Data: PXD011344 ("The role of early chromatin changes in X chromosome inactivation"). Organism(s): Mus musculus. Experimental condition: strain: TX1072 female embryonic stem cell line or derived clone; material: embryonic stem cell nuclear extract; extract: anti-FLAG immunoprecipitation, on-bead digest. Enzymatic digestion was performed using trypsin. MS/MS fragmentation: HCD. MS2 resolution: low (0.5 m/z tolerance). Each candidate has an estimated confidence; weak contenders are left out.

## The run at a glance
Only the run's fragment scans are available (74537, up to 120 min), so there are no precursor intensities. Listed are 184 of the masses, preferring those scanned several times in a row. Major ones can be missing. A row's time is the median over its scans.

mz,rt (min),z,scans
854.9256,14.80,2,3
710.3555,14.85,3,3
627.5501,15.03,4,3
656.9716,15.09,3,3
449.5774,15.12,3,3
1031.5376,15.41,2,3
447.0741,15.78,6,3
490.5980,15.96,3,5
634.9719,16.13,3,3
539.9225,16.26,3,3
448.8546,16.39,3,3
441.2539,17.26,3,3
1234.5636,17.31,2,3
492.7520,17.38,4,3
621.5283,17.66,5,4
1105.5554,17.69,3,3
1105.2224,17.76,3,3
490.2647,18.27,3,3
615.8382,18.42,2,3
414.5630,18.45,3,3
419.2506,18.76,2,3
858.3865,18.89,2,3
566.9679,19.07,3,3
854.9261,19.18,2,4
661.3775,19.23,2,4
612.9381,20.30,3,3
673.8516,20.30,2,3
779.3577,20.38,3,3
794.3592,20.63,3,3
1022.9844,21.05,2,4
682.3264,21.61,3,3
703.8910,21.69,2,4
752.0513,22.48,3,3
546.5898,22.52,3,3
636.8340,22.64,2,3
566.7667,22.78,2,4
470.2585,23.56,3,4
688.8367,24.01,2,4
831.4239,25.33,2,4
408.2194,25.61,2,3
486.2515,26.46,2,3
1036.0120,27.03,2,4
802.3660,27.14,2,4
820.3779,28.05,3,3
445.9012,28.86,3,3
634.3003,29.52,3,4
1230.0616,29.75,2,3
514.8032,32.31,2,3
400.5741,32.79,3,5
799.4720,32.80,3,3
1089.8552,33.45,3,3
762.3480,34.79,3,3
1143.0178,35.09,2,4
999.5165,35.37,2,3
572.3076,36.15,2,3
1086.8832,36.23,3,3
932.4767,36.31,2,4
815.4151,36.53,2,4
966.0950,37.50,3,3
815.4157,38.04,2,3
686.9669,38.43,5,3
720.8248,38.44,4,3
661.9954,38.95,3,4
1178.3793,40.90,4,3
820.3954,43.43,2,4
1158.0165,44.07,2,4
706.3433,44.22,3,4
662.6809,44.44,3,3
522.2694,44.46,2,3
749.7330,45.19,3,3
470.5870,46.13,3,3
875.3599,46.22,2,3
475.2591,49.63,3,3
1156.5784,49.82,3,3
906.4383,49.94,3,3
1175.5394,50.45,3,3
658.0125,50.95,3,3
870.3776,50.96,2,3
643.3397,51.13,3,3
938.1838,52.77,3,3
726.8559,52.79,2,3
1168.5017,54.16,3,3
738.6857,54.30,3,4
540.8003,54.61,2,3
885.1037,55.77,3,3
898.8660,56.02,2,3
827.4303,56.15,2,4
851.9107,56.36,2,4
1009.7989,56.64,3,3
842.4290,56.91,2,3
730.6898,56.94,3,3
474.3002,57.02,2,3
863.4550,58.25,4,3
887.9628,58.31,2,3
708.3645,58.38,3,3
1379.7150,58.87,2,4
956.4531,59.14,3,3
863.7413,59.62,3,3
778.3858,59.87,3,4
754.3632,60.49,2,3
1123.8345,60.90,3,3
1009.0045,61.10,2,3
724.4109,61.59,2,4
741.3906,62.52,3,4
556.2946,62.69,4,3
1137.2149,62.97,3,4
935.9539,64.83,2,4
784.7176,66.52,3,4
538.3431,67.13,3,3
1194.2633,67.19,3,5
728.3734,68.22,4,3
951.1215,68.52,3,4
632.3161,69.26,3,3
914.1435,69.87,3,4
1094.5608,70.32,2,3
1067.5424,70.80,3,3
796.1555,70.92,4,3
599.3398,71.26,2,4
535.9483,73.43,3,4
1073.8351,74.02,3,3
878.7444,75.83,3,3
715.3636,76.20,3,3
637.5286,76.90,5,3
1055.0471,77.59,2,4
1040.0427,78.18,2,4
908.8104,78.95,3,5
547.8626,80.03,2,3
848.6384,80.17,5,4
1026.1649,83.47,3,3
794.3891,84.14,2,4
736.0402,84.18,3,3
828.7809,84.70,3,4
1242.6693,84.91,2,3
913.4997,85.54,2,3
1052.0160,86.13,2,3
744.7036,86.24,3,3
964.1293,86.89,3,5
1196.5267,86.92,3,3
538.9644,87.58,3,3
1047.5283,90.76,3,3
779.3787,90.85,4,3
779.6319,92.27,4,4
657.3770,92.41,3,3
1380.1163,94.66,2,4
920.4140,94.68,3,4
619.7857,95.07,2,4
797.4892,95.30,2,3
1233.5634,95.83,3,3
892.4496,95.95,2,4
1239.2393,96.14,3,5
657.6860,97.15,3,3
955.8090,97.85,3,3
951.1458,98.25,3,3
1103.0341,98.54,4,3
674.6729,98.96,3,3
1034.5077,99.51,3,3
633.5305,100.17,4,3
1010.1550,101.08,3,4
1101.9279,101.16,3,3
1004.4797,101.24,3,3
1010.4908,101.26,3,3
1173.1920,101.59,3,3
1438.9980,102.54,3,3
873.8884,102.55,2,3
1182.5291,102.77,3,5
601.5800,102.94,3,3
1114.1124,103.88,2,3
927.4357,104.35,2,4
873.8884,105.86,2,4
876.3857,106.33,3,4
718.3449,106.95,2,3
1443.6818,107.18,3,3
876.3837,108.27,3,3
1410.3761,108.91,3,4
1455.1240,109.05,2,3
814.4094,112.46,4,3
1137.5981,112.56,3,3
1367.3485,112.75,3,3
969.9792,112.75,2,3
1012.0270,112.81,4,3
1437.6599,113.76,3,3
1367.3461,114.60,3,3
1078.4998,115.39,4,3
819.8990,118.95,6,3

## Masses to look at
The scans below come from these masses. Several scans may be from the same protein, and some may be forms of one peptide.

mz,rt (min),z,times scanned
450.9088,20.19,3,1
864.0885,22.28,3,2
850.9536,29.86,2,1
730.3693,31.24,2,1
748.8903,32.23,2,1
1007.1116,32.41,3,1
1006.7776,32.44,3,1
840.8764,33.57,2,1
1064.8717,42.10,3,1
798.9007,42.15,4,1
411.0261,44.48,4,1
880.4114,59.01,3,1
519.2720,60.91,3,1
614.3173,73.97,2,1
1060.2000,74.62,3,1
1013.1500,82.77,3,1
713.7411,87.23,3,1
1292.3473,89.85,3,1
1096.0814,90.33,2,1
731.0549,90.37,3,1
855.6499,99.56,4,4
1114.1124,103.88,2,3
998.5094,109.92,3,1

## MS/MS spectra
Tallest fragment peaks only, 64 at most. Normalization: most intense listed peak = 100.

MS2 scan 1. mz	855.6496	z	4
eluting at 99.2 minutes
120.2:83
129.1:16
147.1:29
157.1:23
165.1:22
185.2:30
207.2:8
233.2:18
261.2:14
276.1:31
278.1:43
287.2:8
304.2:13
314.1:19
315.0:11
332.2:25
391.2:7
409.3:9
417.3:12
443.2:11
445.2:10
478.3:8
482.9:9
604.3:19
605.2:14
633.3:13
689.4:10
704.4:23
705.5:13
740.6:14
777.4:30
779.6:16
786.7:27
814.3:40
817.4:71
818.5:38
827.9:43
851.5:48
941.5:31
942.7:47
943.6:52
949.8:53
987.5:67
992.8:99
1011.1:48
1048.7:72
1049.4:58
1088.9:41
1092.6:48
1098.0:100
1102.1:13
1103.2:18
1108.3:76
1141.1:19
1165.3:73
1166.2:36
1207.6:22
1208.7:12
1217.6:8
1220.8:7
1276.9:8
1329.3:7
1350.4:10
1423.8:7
Top candidate: unassigned

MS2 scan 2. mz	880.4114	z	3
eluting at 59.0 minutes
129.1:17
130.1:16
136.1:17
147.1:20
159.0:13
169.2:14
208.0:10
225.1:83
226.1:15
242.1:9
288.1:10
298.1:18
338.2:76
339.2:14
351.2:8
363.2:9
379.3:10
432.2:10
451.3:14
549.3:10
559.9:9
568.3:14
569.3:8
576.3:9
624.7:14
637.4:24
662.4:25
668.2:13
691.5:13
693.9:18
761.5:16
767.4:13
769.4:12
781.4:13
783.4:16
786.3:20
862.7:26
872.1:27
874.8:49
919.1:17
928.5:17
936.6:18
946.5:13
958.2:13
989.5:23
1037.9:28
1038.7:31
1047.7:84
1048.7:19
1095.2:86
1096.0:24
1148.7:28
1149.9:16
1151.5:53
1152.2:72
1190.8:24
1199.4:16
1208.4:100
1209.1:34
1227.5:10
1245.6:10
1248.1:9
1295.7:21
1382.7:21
Top candidate: SHLLNCCPHD(-h2o)VLSGTRM(ox)DLGECLK (confidence 25%)
Peak annotations: [(129.1, "y1-H2O+"), (147.1, "y1+"), (225.1, "b2+"), (242.1, "y2-H2O+"), (338.2, "b3+"), (363.2, "y3+"), (451.3, "b4+"), (549.3, "y5+"), (662.4, "y6+"), (668.2, "b6+"), (769.4, "y14++"), (874.8, "precursor-H2O+++"), (989.5, "b18++"), (1037.9, "y19++"), (1095.2, "y20++"), (1151.5, "y21++"), (1190.8, "b22++"), (1208.4, "y22++")]

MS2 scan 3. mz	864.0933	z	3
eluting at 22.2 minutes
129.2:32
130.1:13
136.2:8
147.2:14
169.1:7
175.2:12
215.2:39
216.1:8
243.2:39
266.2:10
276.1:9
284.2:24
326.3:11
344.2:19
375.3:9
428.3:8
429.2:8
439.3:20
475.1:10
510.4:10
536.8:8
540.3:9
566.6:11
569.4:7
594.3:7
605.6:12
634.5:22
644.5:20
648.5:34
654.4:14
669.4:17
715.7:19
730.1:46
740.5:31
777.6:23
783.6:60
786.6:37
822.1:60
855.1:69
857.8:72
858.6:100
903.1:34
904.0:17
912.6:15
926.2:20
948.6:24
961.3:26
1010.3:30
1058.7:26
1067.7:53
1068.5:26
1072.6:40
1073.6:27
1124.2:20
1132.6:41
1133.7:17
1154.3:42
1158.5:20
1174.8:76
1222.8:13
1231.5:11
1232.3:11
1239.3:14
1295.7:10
Top candidate: LETLDVDTRDHYLAAHAEQQHK (confidence 99%)
Peak annotations: [(129.2, "y1-H2O+"), (136.2, "imm. Y"), (147.2, "y1+"), (215.2, "a2+"), (243.2, "b2+"), (266.2, "y2-H2O+"), (284.2, "y2+"), (326.3, "b3-H2O+"), (344.2, "b3+"), (439.3, "y7++ or b4-H2O+"), (475.1, "y8++"), (510.4, "y9++"), (540.3, "y4+"), (648.5, "y11++ or b11++"), (669.4, "y5+"), (730.1, "b12++"), (740.5, "y6+"), (777.6, "b13-H2O++ or y20-H2O+++"), (783.6, "y20+++"), (786.6, "b13++"), (822.1, "b14++"), (903.1, "y15++"), (926.2, "b16++"), (948.6, "y8+"), (1010.3, "y17++"), (1058.7, "y18-H2O++"), (1067.7, "y18++"), (1124.2, "y19++"), (1132.6, "y10+"), (1133.7, "y10+ M+1"), (1154.3, "b20++"), (1158.5, "b10+"), (1174.8, "y20++"), (1222.8, "b21++"), (1239.3, "y21++"), (1295.7, "y11+ or b11+")]

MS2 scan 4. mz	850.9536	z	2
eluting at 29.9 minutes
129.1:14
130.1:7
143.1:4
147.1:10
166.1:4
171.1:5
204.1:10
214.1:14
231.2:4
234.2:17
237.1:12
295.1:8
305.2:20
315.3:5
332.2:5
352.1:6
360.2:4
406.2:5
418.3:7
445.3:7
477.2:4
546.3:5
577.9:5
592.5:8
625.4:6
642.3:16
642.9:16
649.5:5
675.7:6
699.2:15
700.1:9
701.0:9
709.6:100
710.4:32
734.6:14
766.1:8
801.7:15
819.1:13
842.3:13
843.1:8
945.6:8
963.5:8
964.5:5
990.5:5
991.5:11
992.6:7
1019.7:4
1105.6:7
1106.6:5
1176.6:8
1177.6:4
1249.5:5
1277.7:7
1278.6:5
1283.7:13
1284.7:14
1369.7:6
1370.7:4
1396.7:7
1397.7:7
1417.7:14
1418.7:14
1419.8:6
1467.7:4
Top candidate: VHDLALRADYEIASK (confidence 99%)
Peak annotations: [(129.1, "y1-H2O+"), (147.1, "y1+"), (234.2, "y2+"), (237.1, "b2+"), (305.2, "y3+"), (352.1, "b3+"), (418.3, "y4+"), (642.3, "b11++"), (649.5, "b6+"), (699.2, "b12++"), (734.6, "b13++"), (801.7, "y14++"), (842.3, "precursor-H2O++"), (963.5, "a9+"), (991.5, "b9+"), (992.6, "b9+ M+1"), (1283.7, "b11+"), (1396.7, "b12+"), (1397.7, "b12+ M+1"), (1467.7, "b13+")]

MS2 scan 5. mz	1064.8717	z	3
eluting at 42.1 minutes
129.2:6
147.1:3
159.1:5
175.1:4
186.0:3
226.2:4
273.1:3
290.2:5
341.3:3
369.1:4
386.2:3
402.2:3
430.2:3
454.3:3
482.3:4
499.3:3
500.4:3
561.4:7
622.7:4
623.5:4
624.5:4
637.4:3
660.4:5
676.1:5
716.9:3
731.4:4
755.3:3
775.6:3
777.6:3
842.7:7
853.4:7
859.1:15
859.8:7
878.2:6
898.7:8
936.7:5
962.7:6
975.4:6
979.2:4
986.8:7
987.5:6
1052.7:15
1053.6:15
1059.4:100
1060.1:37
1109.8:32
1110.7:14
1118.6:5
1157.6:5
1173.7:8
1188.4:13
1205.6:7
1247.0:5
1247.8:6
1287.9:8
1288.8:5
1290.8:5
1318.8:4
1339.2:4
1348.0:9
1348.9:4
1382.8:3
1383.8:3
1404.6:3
Top candidate: QGSLINSFKPSGPTAASCQLSSGDKAVGQGTAK (confidence 99%)
Peak annotations: [(129.2, "y1-H2O+"), (147.1, "y1+"), (186.0, "b2+"), (273.1, "b3+"), (369.1, "b4-NH3+"), (386.2, "b4+"), (482.3, "b5-NH3+"), (499.3, "b5+"), (561.4, "y6+"), (660.4, "y7+"), (731.4, "y8+"), (775.6, "y16++"), (975.4, "b9+"), (1109.8, "y24++"), (1118.6, "y12+"), (1173.7, "y25++"), (1205.6, "y13+"), (1290.8, "y27++"), (1318.8, "y14+"), (1348.0, "y28++")]

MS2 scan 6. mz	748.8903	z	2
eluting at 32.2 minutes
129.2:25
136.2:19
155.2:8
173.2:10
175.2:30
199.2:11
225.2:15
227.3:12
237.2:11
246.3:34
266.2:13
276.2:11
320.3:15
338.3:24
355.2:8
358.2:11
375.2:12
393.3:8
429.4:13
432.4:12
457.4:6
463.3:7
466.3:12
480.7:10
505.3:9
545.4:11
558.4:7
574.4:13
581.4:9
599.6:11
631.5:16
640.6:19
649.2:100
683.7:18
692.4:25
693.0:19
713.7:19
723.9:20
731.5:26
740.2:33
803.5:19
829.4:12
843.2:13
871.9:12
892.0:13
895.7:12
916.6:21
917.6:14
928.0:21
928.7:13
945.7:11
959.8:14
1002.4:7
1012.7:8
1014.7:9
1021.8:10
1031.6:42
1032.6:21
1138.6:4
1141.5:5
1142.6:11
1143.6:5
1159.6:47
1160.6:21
Top candidate: ISHQDLEELGVTR (confidence 99%)
Peak annotations: [(173.2, "a2+"), (175.2, "y1+"), (276.2, "y2+"), (320.3, "b3-H2O+"), (338.3, "b3+"), (358.2, "y3-NH3+"), (375.2, "y3+"), (432.4, "y4+"), (466.3, "b4+"), (545.4, "y5+"), (581.4, "b5+"), (649.2, "y11++"), (692.4, "y12++"), (740.2, "precursor-H2O++"), (803.5, "y7+"), (916.6, "y8+"), (917.6, "y8+ M+1"), (1031.6, "y9+"), (1032.6, "y9+ M+1"), (1141.5, "y10-H2O+"), (1142.6, "y10-NH3+"), (1143.6, "y10-NH3+ M+1"), (1159.6, "y10+"), (1160.6, "y10+ M+1")]

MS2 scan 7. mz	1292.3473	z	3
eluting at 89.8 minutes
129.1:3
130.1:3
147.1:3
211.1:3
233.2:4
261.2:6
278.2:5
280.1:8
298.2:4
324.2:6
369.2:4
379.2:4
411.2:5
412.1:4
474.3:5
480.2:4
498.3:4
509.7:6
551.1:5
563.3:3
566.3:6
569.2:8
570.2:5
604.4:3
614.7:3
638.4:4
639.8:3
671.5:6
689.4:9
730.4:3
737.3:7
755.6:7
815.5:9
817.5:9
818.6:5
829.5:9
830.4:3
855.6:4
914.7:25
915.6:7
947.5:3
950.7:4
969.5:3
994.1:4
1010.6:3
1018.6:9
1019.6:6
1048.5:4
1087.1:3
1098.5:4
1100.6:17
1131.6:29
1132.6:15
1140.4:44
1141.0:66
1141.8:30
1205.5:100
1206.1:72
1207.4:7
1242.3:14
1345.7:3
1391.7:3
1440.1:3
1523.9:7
Top candidate: IFPPESSAPAPLALPLSVTSAPTAVN(deam)SSAPADKPLSNMK (confidence 40%); or IFPPESSAPAPLALPLSVTSAPTAVNSSAPADKPLSNMK with an M+1 precursor (confidence 30%)
A deamidated peptide is hard to tell from a heavier isotope of the unmodified one.
Peak annotations (best match): [(129.1, "y1-H2O+"), (147.1, "y1+"), (233.2, "a2+"), (278.2, "y2+"), (566.3, "b5-H2O+"), (689.4, "y6+"), (730.4, "a7+"), (817.5, "y7+"), (818.6, "y7+ M+1"), (829.5, "b8+"), (830.4, "b8+ M+1"), (950.7, "y19++"), (969.5, "a10+"), (994.1, "y20++"), (1100.6, "y10+"), (1141.0, "y35+++"), (1205.5, "y37+++"), (1242.3, "y25++"), (1345.7, "y13+"), (1391.7, "b14+"), (1523.9, "y31++")]

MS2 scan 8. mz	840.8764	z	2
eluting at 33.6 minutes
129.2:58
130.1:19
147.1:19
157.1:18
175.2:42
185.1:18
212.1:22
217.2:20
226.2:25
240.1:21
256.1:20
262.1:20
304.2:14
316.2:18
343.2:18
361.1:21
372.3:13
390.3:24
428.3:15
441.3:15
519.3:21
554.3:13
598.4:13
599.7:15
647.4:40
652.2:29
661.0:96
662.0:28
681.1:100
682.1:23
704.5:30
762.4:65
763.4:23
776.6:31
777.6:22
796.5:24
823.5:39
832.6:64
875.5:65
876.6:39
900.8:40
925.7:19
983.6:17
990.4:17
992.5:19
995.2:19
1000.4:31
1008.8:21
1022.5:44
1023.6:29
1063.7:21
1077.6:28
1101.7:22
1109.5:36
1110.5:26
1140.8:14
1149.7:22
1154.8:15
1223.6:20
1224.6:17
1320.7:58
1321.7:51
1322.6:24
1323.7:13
Top candidate: GSESPNSFLDQESQR (confidence 99%)
Peak annotations: [(157.1, "y1-H2O+"), (175.2, "y1+"), (256.1, "b3-H2O+"), (343.2, "b4-H2O+"), (361.1, "b4+"), (372.3, "y3-H2O+"), (390.3, "y3+"), (519.3, "y4+"), (554.3, "b6-H2O+"), (647.4, "y5+"), (661.0, "y11++"), (704.5, "y12++"), (762.4, "y6+"), (763.4, "y6+ M+1"), (875.5, "y7+"), (876.6, "y7+ M+1"), (1022.5, "y8+"), (1023.6, "y8+ M+1"), (1109.5, "y9+"), (1110.5, "y9+ M+1"), (1223.6, "y10+"), (1224.6, "y10+ M+1"), (1320.7, "y11+"), (1321.7, "y11+ M+1")]

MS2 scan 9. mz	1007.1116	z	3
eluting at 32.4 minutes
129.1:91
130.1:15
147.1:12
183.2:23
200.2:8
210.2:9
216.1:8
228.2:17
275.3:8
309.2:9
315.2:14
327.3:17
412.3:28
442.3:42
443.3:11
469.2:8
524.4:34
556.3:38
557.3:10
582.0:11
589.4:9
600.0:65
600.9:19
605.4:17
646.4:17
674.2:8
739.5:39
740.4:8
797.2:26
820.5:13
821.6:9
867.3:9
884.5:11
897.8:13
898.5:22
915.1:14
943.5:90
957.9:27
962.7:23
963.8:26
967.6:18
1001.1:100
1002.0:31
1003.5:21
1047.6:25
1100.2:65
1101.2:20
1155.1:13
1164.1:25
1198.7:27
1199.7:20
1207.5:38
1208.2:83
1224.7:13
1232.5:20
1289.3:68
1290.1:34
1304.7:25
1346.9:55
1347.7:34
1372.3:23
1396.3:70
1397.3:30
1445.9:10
Top candidate: KVVDYSQFQESDDADEDYGRDSGPPAK with an M+1 precursor (confidence 85%)
Peak annotations: [(129.1, "y1-H2O+"), (147.1, "y1+"), (210.2, "b2-H2O+"), (228.2, "b2+"), (309.2, "b3-H2O+"), (315.2, "y3+"), (327.3, "b3+"), (412.3, "y4+"), (442.3, "b4+"), (443.3, "b4+ M+1"), (469.2, "y5+"), (524.4, "y10++"), (556.3, "y6+"), (557.3, "y6+ M+1"), (582.0, "y11++"), (605.4, "b5+"), (646.4, "y12++"), (674.2, "b6-H2O+"), (739.5, "y14++"), (797.2, "y15++"), (820.5, "b7+"), (821.6, "b7+ M+1"), (884.5, "y9+"), (897.8, "y17++"), (962.7, "y18++"), (967.6, "b8+"), (1001.1, "precursor-H2O+++"), (1047.6, "y10+"), (1100.2, "y20++"), (1155.1, "y21-H2O++"), (1164.1, "y21++"), (1198.7, "y22-H2O++"), (1207.5, "y22++"), (1224.7, "b10+"), (1289.3, "y23++"), (1346.9, "y24++"), (1396.3, "y25++"), (1445.9, "y26++")]

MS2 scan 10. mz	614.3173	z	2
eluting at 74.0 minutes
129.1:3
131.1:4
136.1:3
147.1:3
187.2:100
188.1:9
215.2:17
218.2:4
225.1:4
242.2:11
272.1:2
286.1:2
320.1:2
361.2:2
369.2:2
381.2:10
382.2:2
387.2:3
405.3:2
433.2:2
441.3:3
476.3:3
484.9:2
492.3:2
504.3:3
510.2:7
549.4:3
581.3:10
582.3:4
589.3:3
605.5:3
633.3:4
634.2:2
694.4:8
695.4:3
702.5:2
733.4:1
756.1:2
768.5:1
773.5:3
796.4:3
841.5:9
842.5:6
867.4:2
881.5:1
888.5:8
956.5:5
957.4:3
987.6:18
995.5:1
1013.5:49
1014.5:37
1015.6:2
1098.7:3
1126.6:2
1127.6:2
Top candidate: TLGDFLAEYAK (confidence 99%)
Peak annotations: [(129.1, "y1-H2O+"), (136.1, "imm. Y"), (147.1, "y1+"), (187.2, "a2+"), (215.2, "b2+"), (218.2, "y2+"), (272.1, "b3+"), (369.2, "b4-H2O+"), (381.2, "y3+"), (382.2, "y3+ M+1"), (387.2, "b4+"), (492.3, "y4-H2O+"), (510.2, "y4+"), (581.3, "y5+"), (582.3, "y5+ M+1"), (605.5, "precursor-H2O++"), (694.4, "y6+"), (695.4, "y6+ M+1"), (841.5, "y7+"), (842.5, "y7+ M+1"), (956.5, "y8+"), (957.4, "y8+ M+1"), (995.5, "y9-H2O+"), (1013.5, "y9+"), (1014.5, "y9+ M+1"), (1126.6, "y10+"), (1127.6, "y10+ M+1")]

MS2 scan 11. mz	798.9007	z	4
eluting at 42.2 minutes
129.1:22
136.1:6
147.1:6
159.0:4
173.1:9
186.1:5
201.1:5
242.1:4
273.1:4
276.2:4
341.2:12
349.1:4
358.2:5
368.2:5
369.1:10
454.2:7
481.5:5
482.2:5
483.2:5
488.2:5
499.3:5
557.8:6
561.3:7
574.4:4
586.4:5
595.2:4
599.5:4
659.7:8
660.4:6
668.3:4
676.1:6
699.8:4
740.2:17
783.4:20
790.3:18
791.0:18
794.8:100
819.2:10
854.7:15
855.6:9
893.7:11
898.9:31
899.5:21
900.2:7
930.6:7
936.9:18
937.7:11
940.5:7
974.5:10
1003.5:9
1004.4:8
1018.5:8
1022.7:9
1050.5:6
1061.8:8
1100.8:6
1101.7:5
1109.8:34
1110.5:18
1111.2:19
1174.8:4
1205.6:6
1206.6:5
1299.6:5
Same neutral mass as scan 5, in a different charge state and at about the same time. Shared peaks include scan 5's b2+, b3+, b5+, y1+, y6+, y7+, y13+ and y24++.
Top candidate: QGSLINSFKPSGPTAASCQLSSGDKAVGQGTAK (confidence 90%)
Peak annotations: [(129.1, "y1-H2O+"), (147.1, "y1+"), (186.1, "b2+"), (201.1, "y2-NH3+"), (273.1, "b3+"), (368.2, "b4-H2O+"), (369.1, "b4-NH3+"), (482.2, "b5-NH3+"), (499.3, "b5+"), (561.3, "y6+"), (659.7, "y21+++ or y14++"), (660.4, "y7+"), (740.2, "y24+++"), (794.8, "precursor-H2O++++"), (819.2, "y17++"), (854.7, "y18++"), (898.9, "y28+++"), (936.9, "y29+++"), (940.5, "y20++"), (974.5, "y10+"), (1003.5, "y31+++"), (1109.8, "y24++"), (1205.6, "y13+"), (1206.6, "y13+ M+1")]

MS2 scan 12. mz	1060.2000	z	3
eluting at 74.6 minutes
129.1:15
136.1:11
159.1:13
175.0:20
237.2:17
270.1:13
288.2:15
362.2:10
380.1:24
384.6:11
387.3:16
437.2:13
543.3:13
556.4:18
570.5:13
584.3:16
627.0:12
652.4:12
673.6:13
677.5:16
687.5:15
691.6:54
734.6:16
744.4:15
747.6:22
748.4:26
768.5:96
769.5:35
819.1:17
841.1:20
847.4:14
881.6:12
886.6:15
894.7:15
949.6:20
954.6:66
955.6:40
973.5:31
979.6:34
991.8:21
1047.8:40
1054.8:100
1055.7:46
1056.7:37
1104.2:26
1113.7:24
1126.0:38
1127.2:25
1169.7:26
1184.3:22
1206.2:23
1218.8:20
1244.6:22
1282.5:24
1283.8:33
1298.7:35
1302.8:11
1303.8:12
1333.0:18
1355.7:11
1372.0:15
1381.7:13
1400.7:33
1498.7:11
Top candidate: LEHGFYSNAPQHIWSENTIWPQGVLVR (confidence 99%)
Peak annotations: [(136.1, "imm. Y"), (159.1, "imm. W"), (175.0, "y1+"), (362.2, "b3-H2O+"), (380.1, "b3+"), (387.3, "y3+"), (437.2, "b4+"), (543.3, "y5+"), (584.3, "b5+"), (691.6, "b12++"), (768.5, "y7+"), (769.5, "y7+ M+1"), (841.1, "b14++"), (954.6, "y8+"), (955.6, "y8+ M+1"), (979.6, "y25+++"), (1047.8, "b18-H2O++"), (1104.2, "b19-H2O++"), (1206.2, "b20++"), (1244.6, "b11+"), (1282.5, "y11+"), (1372.0, "y23++"), (1381.7, "b12+"), (1498.7, "y13+")]

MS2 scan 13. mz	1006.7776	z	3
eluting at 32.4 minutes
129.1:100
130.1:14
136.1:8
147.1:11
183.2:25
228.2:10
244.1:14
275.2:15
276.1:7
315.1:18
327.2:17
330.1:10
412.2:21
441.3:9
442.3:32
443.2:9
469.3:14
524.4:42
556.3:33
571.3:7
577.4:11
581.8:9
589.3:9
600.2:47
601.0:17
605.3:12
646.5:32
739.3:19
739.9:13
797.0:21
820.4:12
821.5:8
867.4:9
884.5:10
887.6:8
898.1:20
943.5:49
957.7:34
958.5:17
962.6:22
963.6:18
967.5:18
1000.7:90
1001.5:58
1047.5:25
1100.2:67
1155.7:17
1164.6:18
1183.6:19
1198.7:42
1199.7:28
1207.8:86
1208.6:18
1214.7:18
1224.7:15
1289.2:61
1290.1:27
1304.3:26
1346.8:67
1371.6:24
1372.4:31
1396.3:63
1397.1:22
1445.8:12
Top candidate: KVVDYSQFQESDDADEDYGRDSGPPAK (confidence 99%)
Peak annotations: [(129.1, "y1-H2O+"), (136.1, "imm. Y"), (147.1, "y1+"), (228.2, "b2+"), (315.1, "y3+"), (327.2, "b3+"), (412.2, "y4+"), (442.3, "b4+"), (443.2, "b4+ M+1"), (469.3, "y5+"), (524.4, "y10++"), (556.3, "y6+"), (577.4, "a5+"), (581.8, "y11++"), (605.3, "b5+"), (646.5, "y12++"), (739.3, "y14++"), (797.0, "y15++"), (820.4, "b7+"), (821.5, "b7+ M+1"), (867.4, "y9-NH3+"), (884.5, "y9+"), (898.1, "y17++"), (962.6, "y18++"), (967.5, "b8+"), (1000.7, "precursor-H2O+++"), (1047.5, "y10+"), (1100.2, "y20++"), (1207.8, "y22++"), (1224.7, "b10+"), (1289.2, "y23++"), (1304.3, "b23++"), (1346.8, "y24++"), (1396.3, "y25++"), (1445.8, "y26++")]

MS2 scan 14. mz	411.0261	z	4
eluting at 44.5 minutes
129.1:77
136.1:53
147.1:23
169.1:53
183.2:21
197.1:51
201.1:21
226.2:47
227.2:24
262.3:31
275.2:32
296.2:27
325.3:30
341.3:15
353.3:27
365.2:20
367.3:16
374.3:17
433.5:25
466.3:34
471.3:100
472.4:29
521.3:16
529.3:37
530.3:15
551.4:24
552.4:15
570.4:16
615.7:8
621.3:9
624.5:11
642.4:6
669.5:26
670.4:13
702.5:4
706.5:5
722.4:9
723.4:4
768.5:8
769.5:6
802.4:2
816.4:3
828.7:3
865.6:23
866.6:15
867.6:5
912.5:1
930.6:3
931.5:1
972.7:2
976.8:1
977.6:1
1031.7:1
Top candidate: IKVPIPQPVVVPVKK (confidence 99%)
Peak annotations: [(129.1, "y1-H2O+"), (147.1, "y1+"), (275.2, "y2+"), (341.3, "b3+"), (374.3, "y3+"), (433.5, "y8++"), (471.3, "y4+"), (472.4, "y4+ M+1"), (551.4, "b5+"), (570.4, "y5+"), (669.5, "y6+"), (670.4, "y6+ M+1"), (768.5, "y7+"), (865.6, "y8+"), (866.6, "y8+ M+1"), (972.7, "b9+")]

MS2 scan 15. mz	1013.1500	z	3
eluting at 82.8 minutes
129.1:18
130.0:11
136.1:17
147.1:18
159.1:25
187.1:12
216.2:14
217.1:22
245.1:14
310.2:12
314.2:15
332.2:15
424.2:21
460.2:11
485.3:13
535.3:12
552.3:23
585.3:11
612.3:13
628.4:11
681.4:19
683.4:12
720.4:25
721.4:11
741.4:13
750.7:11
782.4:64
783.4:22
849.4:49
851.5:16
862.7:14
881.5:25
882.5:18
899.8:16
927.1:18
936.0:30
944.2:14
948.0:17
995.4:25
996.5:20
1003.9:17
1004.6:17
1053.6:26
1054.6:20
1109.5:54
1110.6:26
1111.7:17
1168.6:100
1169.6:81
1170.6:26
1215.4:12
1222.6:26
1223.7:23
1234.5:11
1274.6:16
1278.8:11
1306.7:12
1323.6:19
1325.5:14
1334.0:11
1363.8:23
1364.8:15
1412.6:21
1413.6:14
Top candidate: RVGMYLEGFDPFSQSTLNNVTEQNYK (confidence 99%)
Peak annotations: [(129.1, "a1+ or y1-H2O+"), (136.1, "imm. Y"), (147.1, "y1+"), (310.2, "y2+"), (424.2, "y3+"), (552.3, "y4+"), (681.4, "y5+"), (720.4, "b6+"), (721.4, "b6+ M+1"), (741.4, "b13-H2O++"), (750.7, "b13++"), (782.4, "y6+"), (783.4, "y6+ M+1"), (849.4, "b7+"), (881.5, "y7+"), (882.5, "y7+ M+1"), (995.4, "y8+"), (996.5, "y8+ M+1"), (1053.6, "b9+"), (1054.6, "b9+ M+1"), (1109.5, "y9+"), (1110.6, "y9+ M+1"), (1168.6, "b10+"), (1169.6, "b10+ M+1"), (1222.6, "y10+"), (1223.7, "y10+ M+1"), (1323.6, "y11+"), (1412.6, "b12+"), (1413.6, "b12+ M+1")]

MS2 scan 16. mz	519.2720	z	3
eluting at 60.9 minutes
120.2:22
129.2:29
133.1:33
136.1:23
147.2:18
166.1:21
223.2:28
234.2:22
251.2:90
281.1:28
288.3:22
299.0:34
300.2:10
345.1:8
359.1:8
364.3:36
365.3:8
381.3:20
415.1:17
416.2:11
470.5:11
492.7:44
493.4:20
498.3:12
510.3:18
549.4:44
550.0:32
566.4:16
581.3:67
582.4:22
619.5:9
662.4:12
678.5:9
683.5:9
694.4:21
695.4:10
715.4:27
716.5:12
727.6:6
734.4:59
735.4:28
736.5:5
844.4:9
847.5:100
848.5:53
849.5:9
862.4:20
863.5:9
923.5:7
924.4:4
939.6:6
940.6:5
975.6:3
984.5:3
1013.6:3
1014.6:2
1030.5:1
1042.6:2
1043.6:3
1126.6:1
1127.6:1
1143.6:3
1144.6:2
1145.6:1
Relative to scan 10, this peptide measures about 328.17 Da heavier. Shared peaks include that scan's y1+, y3+, y4+, y5+, y6+, y9+ and y10+. Moved by the same mass: that scan's b4+ to 715.4 (b7+ here).
Top candidate: AEKTLGDFLAEYAK (confidence 99%)
Peak annotations: [(120.2, "imm. F"), (129.2, "y1-H2O+"), (136.1, "imm. Y"), (147.2, "y1+"), (364.3, "y3-NH3+"), (365.3, "y3-NH3+ M+1"), (381.3, "y3+"), (493.4, "y4-NH3+"), (498.3, "y9-H2O++"), (510.3, "y4+"), (581.3, "y5+"), (678.5, "y12++"), (694.4, "y6+"), (695.4, "y6+ M+1"), (715.4, "b7+"), (716.5, "b7+ M+1"), (844.4, "b8-H2O+"), (862.4, "b8+"), (863.5, "b8+ M+1"), (939.6, "y8-NH3+"), (975.6, "b9+"), (1013.6, "y9+"), (1014.6, "y9+ M+1"), (1126.6, "y10+"), (1127.6, "y10+ M+1")]

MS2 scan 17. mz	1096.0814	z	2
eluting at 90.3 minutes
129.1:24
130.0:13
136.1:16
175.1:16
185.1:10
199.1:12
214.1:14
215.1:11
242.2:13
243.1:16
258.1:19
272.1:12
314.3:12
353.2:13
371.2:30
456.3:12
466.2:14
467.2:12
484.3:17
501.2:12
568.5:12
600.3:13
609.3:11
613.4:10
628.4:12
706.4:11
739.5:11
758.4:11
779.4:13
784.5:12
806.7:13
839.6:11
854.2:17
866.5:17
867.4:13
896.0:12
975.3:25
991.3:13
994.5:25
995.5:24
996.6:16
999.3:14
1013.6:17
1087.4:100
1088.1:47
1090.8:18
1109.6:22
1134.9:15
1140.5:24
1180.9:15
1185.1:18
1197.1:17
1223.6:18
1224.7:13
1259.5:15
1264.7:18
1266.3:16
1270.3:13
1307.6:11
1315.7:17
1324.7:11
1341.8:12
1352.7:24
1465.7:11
Top candidate: QIEILELEDLEKEYSLAR (confidence 99%)
Peak annotations: [(136.1, "imm. Y"), (175.1, "y1+"), (214.1, "a2+"), (242.2, "b2+"), (353.2, "b3-H2O+"), (371.2, "b3+"), (456.3, "a4+"), (466.2, "b4-H2O+"), (484.3, "b4+"), (609.3, "y5+"), (839.6, "b7+"), (866.5, "y7+"), (995.5, "y8+"), (996.6, "y8+ M+1"), (1087.4, "precursor-H2O++"), (1223.6, "y10+"), (1224.7, "y10+ M+1"), (1307.6, "b11-H2O+"), (1352.7, "y11+"), (1465.7, "y12+")]

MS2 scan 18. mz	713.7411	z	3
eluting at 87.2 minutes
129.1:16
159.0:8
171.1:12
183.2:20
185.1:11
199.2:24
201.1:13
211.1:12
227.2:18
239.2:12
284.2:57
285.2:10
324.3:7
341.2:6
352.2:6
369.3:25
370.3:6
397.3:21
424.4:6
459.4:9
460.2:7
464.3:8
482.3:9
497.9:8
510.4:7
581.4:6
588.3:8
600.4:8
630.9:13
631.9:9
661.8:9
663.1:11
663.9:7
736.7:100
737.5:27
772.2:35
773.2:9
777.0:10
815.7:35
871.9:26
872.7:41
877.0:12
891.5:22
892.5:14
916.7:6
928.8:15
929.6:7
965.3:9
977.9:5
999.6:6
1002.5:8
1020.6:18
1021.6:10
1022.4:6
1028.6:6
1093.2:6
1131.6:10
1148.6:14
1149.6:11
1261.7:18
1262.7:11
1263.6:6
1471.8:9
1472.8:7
Top candidate: LGLIISAPILQEGMDEAKLK (confidence 99%)
Peak annotations: [(129.1, "y1-H2O+"), (171.1, "b2+"), (199.2, "b4++"), (284.2, "b3+"), (352.2, "y6++"), (369.3, "a4+"), (397.3, "b4+"), (459.4, "y4+"), (482.3, "a5+"), (510.4, "b5+"), (588.3, "y5+"), (736.7, "y13++"), (772.2, "y14++"), (815.7, "y15++"), (871.9, "y16++"), (891.5, "y8+"), (892.5, "y8+ M+1"), (928.8, "y17++"), (1002.5, "y9-H2O+"), (1020.6, "y9+"), (1021.6, "y9+ M+1"), (1131.6, "y10-NH3+"), (1148.6, "y10+"), (1149.6, "y10+ M+1"), (1261.7, "y11+"), (1262.7, "y11+ M+1"), (1471.8, "y13+"), (1472.8, "y13+ M+1")]

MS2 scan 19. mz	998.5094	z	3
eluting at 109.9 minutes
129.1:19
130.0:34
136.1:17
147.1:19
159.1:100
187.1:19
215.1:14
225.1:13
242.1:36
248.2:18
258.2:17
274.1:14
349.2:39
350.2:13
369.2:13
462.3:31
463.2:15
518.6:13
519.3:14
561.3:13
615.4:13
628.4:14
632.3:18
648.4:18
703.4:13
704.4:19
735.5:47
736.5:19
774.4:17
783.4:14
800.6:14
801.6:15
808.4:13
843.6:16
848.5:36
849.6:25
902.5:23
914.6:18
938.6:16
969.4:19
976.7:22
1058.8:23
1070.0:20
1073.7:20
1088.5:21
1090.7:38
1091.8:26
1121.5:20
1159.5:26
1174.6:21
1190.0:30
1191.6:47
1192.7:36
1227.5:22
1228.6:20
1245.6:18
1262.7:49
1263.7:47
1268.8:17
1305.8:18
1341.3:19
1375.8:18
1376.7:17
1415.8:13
Top candidate: LQFGGEAAQGEAWSWLATNQLSSVITTK (confidence 99%)
Peak annotations: [(129.1, "y1-H2O+"), (130.0, "y1-NH3+"), (147.1, "y1+"), (159.1, "imm. W"), (225.1, "b2-NH3+"), (242.1, "b2+"), (248.2, "y2+"), (349.2, "y3+"), (350.2, "y3+ M+1"), (462.3, "y4+"), (561.3, "y5+"), (615.4, "b6-NH3+"), (632.3, "b6+"), (648.4, "y6+"), (703.4, "b7+"), (735.5, "y7+"), (736.5, "y7+ M+1"), (774.4, "b8+"), (848.5, "y8+"), (849.6, "y8+ M+1"), (902.5, "b9+"), (976.7, "y9+"), (1073.7, "b20++"), (1088.5, "b11+"), (1090.7, "y10+"), (1091.8, "y10+ M+1"), (1159.5, "b12+"), (1191.6, "y11+"), (1192.7, "y11+ M+1"), (1262.7, "y12+"), (1263.7, "y12+ M+1"), (1375.8, "y13+")]

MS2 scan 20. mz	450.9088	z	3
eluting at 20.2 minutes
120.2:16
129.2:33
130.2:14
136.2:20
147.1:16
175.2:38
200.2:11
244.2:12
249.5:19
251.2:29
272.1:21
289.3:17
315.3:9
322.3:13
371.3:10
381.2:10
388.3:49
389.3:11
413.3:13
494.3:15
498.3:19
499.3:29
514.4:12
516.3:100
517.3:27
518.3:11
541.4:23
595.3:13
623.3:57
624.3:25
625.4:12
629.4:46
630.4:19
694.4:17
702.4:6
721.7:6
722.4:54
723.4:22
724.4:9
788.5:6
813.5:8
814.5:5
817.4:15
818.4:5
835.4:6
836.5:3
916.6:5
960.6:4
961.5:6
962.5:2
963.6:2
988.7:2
Top candidate: IHAGDEVIQVNR (confidence 99%)
Peak annotations: [(175.2, "y1+"), (251.2, "b2+"), (272.1, "y2-NH3+"), (289.3, "y2+"), (315.3, "y5++"), (322.3, "b3+"), (371.3, "y3-NH3+"), (388.3, "y3+"), (389.3, "y3+ M+1"), (413.3, "y11+++"), (494.3, "b5+"), (498.3, "y4-H2O+"), (499.3, "y4-NH3+"), (516.3, "y4+"), (517.3, "y4+ M+1"), (623.3, "b6+"), (624.3, "b6+ M+1"), (629.4, "y5+"), (630.4, "y5+ M+1"), (722.4, "b7+"), (723.4, "b7+ M+1"), (817.4, "b8-H2O+"), (818.4, "b8-H2O+ M+1"), (835.4, "b8+"), (836.5, "b8+ M+1"), (963.6, "b9+")]

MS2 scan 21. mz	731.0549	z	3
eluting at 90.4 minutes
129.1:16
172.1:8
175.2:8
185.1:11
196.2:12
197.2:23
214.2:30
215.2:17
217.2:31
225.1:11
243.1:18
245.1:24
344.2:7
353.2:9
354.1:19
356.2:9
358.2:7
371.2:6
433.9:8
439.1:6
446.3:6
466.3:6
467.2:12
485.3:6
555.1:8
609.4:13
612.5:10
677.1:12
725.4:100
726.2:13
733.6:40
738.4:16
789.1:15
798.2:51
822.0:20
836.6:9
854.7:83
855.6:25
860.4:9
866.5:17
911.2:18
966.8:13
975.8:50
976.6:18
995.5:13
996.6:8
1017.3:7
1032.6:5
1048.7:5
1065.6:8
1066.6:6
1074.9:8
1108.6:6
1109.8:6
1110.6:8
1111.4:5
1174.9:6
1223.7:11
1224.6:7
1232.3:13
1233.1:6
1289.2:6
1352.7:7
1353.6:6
Same neutral mass as scan 17, at another charge and at about the same time. Shared peaks include that scan's b3+, y1+, y5+, y7+, y8+, y10+ and y11+.
Top candidate: QIEILELEDLEKEYSLAR (confidence 99%)
Peak annotations: [(175.2, "y1+"), (214.2, "a2+"), (225.1, "b2-NH3+"), (353.2, "b3-H2O+"), (354.1, "b3-NH3+"), (371.2, "b3+"), (433.9, "y7++"), (446.3, "y4+"), (466.3, "b4-H2O+"), (467.2, "b4-NH3+"), (555.1, "y9++"), (609.4, "y5+"), (612.5, "y10++"), (677.1, "y11++"), (725.4, "precursor-H2O+++"), (733.6, "y12++"), (738.4, "y6+"), (789.1, "y13-H2O++"), (798.2, "y13++"), (854.7, "y14++"), (866.5, "y7+"), (911.2, "y15++"), (975.8, "y16++"), (995.5, "y8+"), (996.6, "y8+ M+1"), (1065.6, "b9-H2O+"), (1108.6, "y9+"), (1223.7, "y10+"), (1224.6, "y10+ M+1"), (1352.7, "y11+"), (1353.6, "y11+ M+1")]

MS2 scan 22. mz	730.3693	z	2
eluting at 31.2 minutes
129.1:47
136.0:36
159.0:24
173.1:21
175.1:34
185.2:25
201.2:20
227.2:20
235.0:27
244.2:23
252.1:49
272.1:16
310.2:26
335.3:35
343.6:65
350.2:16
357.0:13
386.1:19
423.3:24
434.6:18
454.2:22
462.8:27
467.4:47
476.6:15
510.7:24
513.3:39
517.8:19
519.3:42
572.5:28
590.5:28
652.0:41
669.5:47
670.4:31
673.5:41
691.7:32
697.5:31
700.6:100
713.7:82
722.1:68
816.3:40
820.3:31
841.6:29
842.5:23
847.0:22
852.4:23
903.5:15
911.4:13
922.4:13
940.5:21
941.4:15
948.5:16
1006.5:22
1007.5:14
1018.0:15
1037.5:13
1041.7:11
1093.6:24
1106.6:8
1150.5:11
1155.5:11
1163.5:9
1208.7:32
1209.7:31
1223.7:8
Top candidate: NHDSGYLHLLYK (confidence 99%)
Peak annotations: [(129.1, "y1-H2O+"), (136.0, "imm. Y"), (235.0, "b2-NH3+"), (252.1, "b2+"), (310.2, "y2+"), (350.2, "b3-NH3+"), (423.3, "y3+"), (454.2, "b4+"), (462.8, "b8++"), (519.3, "b9++ or y4-NH3+"), (673.5, "y5+"), (1006.5, "y8+"), (1007.5, "y8+ M+1"), (1037.5, "b9+"), (1093.6, "y9+"), (1150.5, "b10+"), (1208.7, "y10+"), (1209.7, "y10+ M+1")]

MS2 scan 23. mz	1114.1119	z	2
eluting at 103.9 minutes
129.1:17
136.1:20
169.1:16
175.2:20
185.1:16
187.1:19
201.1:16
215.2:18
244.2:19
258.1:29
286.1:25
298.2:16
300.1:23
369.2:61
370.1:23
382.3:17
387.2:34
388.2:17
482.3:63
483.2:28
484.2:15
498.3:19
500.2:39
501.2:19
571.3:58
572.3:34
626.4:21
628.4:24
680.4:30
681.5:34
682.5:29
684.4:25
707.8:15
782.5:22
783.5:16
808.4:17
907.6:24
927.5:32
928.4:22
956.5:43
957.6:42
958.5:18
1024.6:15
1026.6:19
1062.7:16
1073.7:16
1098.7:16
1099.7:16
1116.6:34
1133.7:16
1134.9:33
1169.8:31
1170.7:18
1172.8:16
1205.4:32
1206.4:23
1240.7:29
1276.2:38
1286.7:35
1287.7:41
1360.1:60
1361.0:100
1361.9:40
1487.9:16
Top candidate: no reliable match

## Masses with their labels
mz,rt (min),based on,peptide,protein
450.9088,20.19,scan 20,IHAGDEVIQVNR,Cnksr3
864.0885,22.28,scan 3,LETLDVDTRDHYLAAHAEQQHK,Ccnt2
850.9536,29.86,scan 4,VHDLALRADYEIASK,Luc7l2
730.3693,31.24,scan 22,NHDSGYLHLLYK,Nup214
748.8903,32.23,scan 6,ISHQDLEELGVTR,Cnksr3
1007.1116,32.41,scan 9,KVVDYSQFQESDDADEDYGRDSGPPAK with an M+1 precursor,Nucks1
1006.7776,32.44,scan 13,KVVDYSQFQESDDADEDYGRDSGPPAK,Nucks1
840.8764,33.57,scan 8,GSESPNSFLDQESQR,Cnksr3
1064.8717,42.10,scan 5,QGSLINSFKPSGPTAASCQLSSGDKAVGQGTAK,Nup214
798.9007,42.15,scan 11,QGSLINSFKPSGPTAASCQLSSGDKAVGQGTAK,Nup214
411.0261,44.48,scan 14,IKVPIPQPVVVPVKK,Ppp2r5c
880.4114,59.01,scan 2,SHLLNCCPHD(-h2o)VLSGTRM(ox)DLGECLK (only a guess),"Luc7l2, if the peptide is right"
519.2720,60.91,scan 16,AEKTLGDFLAEYAK,Parp1
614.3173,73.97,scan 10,TLGDFLAEYAK,Parp1
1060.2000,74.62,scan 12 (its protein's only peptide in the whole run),LEHGFYSNAPQHIWSENTIWPQGVLVR,Tmem39a (rests on one peptide)
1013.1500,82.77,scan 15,RVGMYLEGFDPFSQSTLNNVTEQNYK,Dlc1
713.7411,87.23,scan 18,LGLIISAPILQEGMDEAKLK,Dlc1
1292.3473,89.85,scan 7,IFPPESSAPAPLALPLSVTSAPTAVN(deam)SSAPADKPLSNMK (only a guess),"Parp1, if the peptide is right"
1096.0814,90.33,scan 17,QIEILELEDLEKEYSLAR,Nup160
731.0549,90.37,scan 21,QIEILELEDLEKEYSLAR,Nup160
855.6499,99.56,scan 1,unknown,-
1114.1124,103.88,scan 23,unknown,-
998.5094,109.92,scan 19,LQFGGEAAQGEAWSWLATNQLSSVITTK,Nup160

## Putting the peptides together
- Scans 5, 11 and 22: 2 peptides of Nuclear pore complex protein Nup214 (Nup214, Q80U93). These scans cover residues 783-794 and 1171-1203 of its 2085 residues.
- Scans 6, 8 and 20: 3 peptides of Connector enhancer of kinase suppressor of ras 3 (Cnksr3, Q8BMA3). These scans cover residues 43-55, 252-263 and 380-394 of its 555 residues.
- Scans 10 and 16: 2 peptides of Poly [ADP-ribose] polymerase (Parp1, Q921K2). These scans cover residues 106-119 of its 1014 residues. Scan 7 may belong here too.
- Scans 15 and 18: 2 peptides of Rho GTPase-activating protein 7 (Dlc1, Q9R0Z9). These scans cover residues 255-274 and 336-361 of its 1092 residues.
- Scans 17, 19 and 21: 2 peptides of Nuclear pore complex protein Nup160 (Nup160, Q9Z0W3). These scans cover residues 1140-1157 and 1219-1246 of its 1402 residues.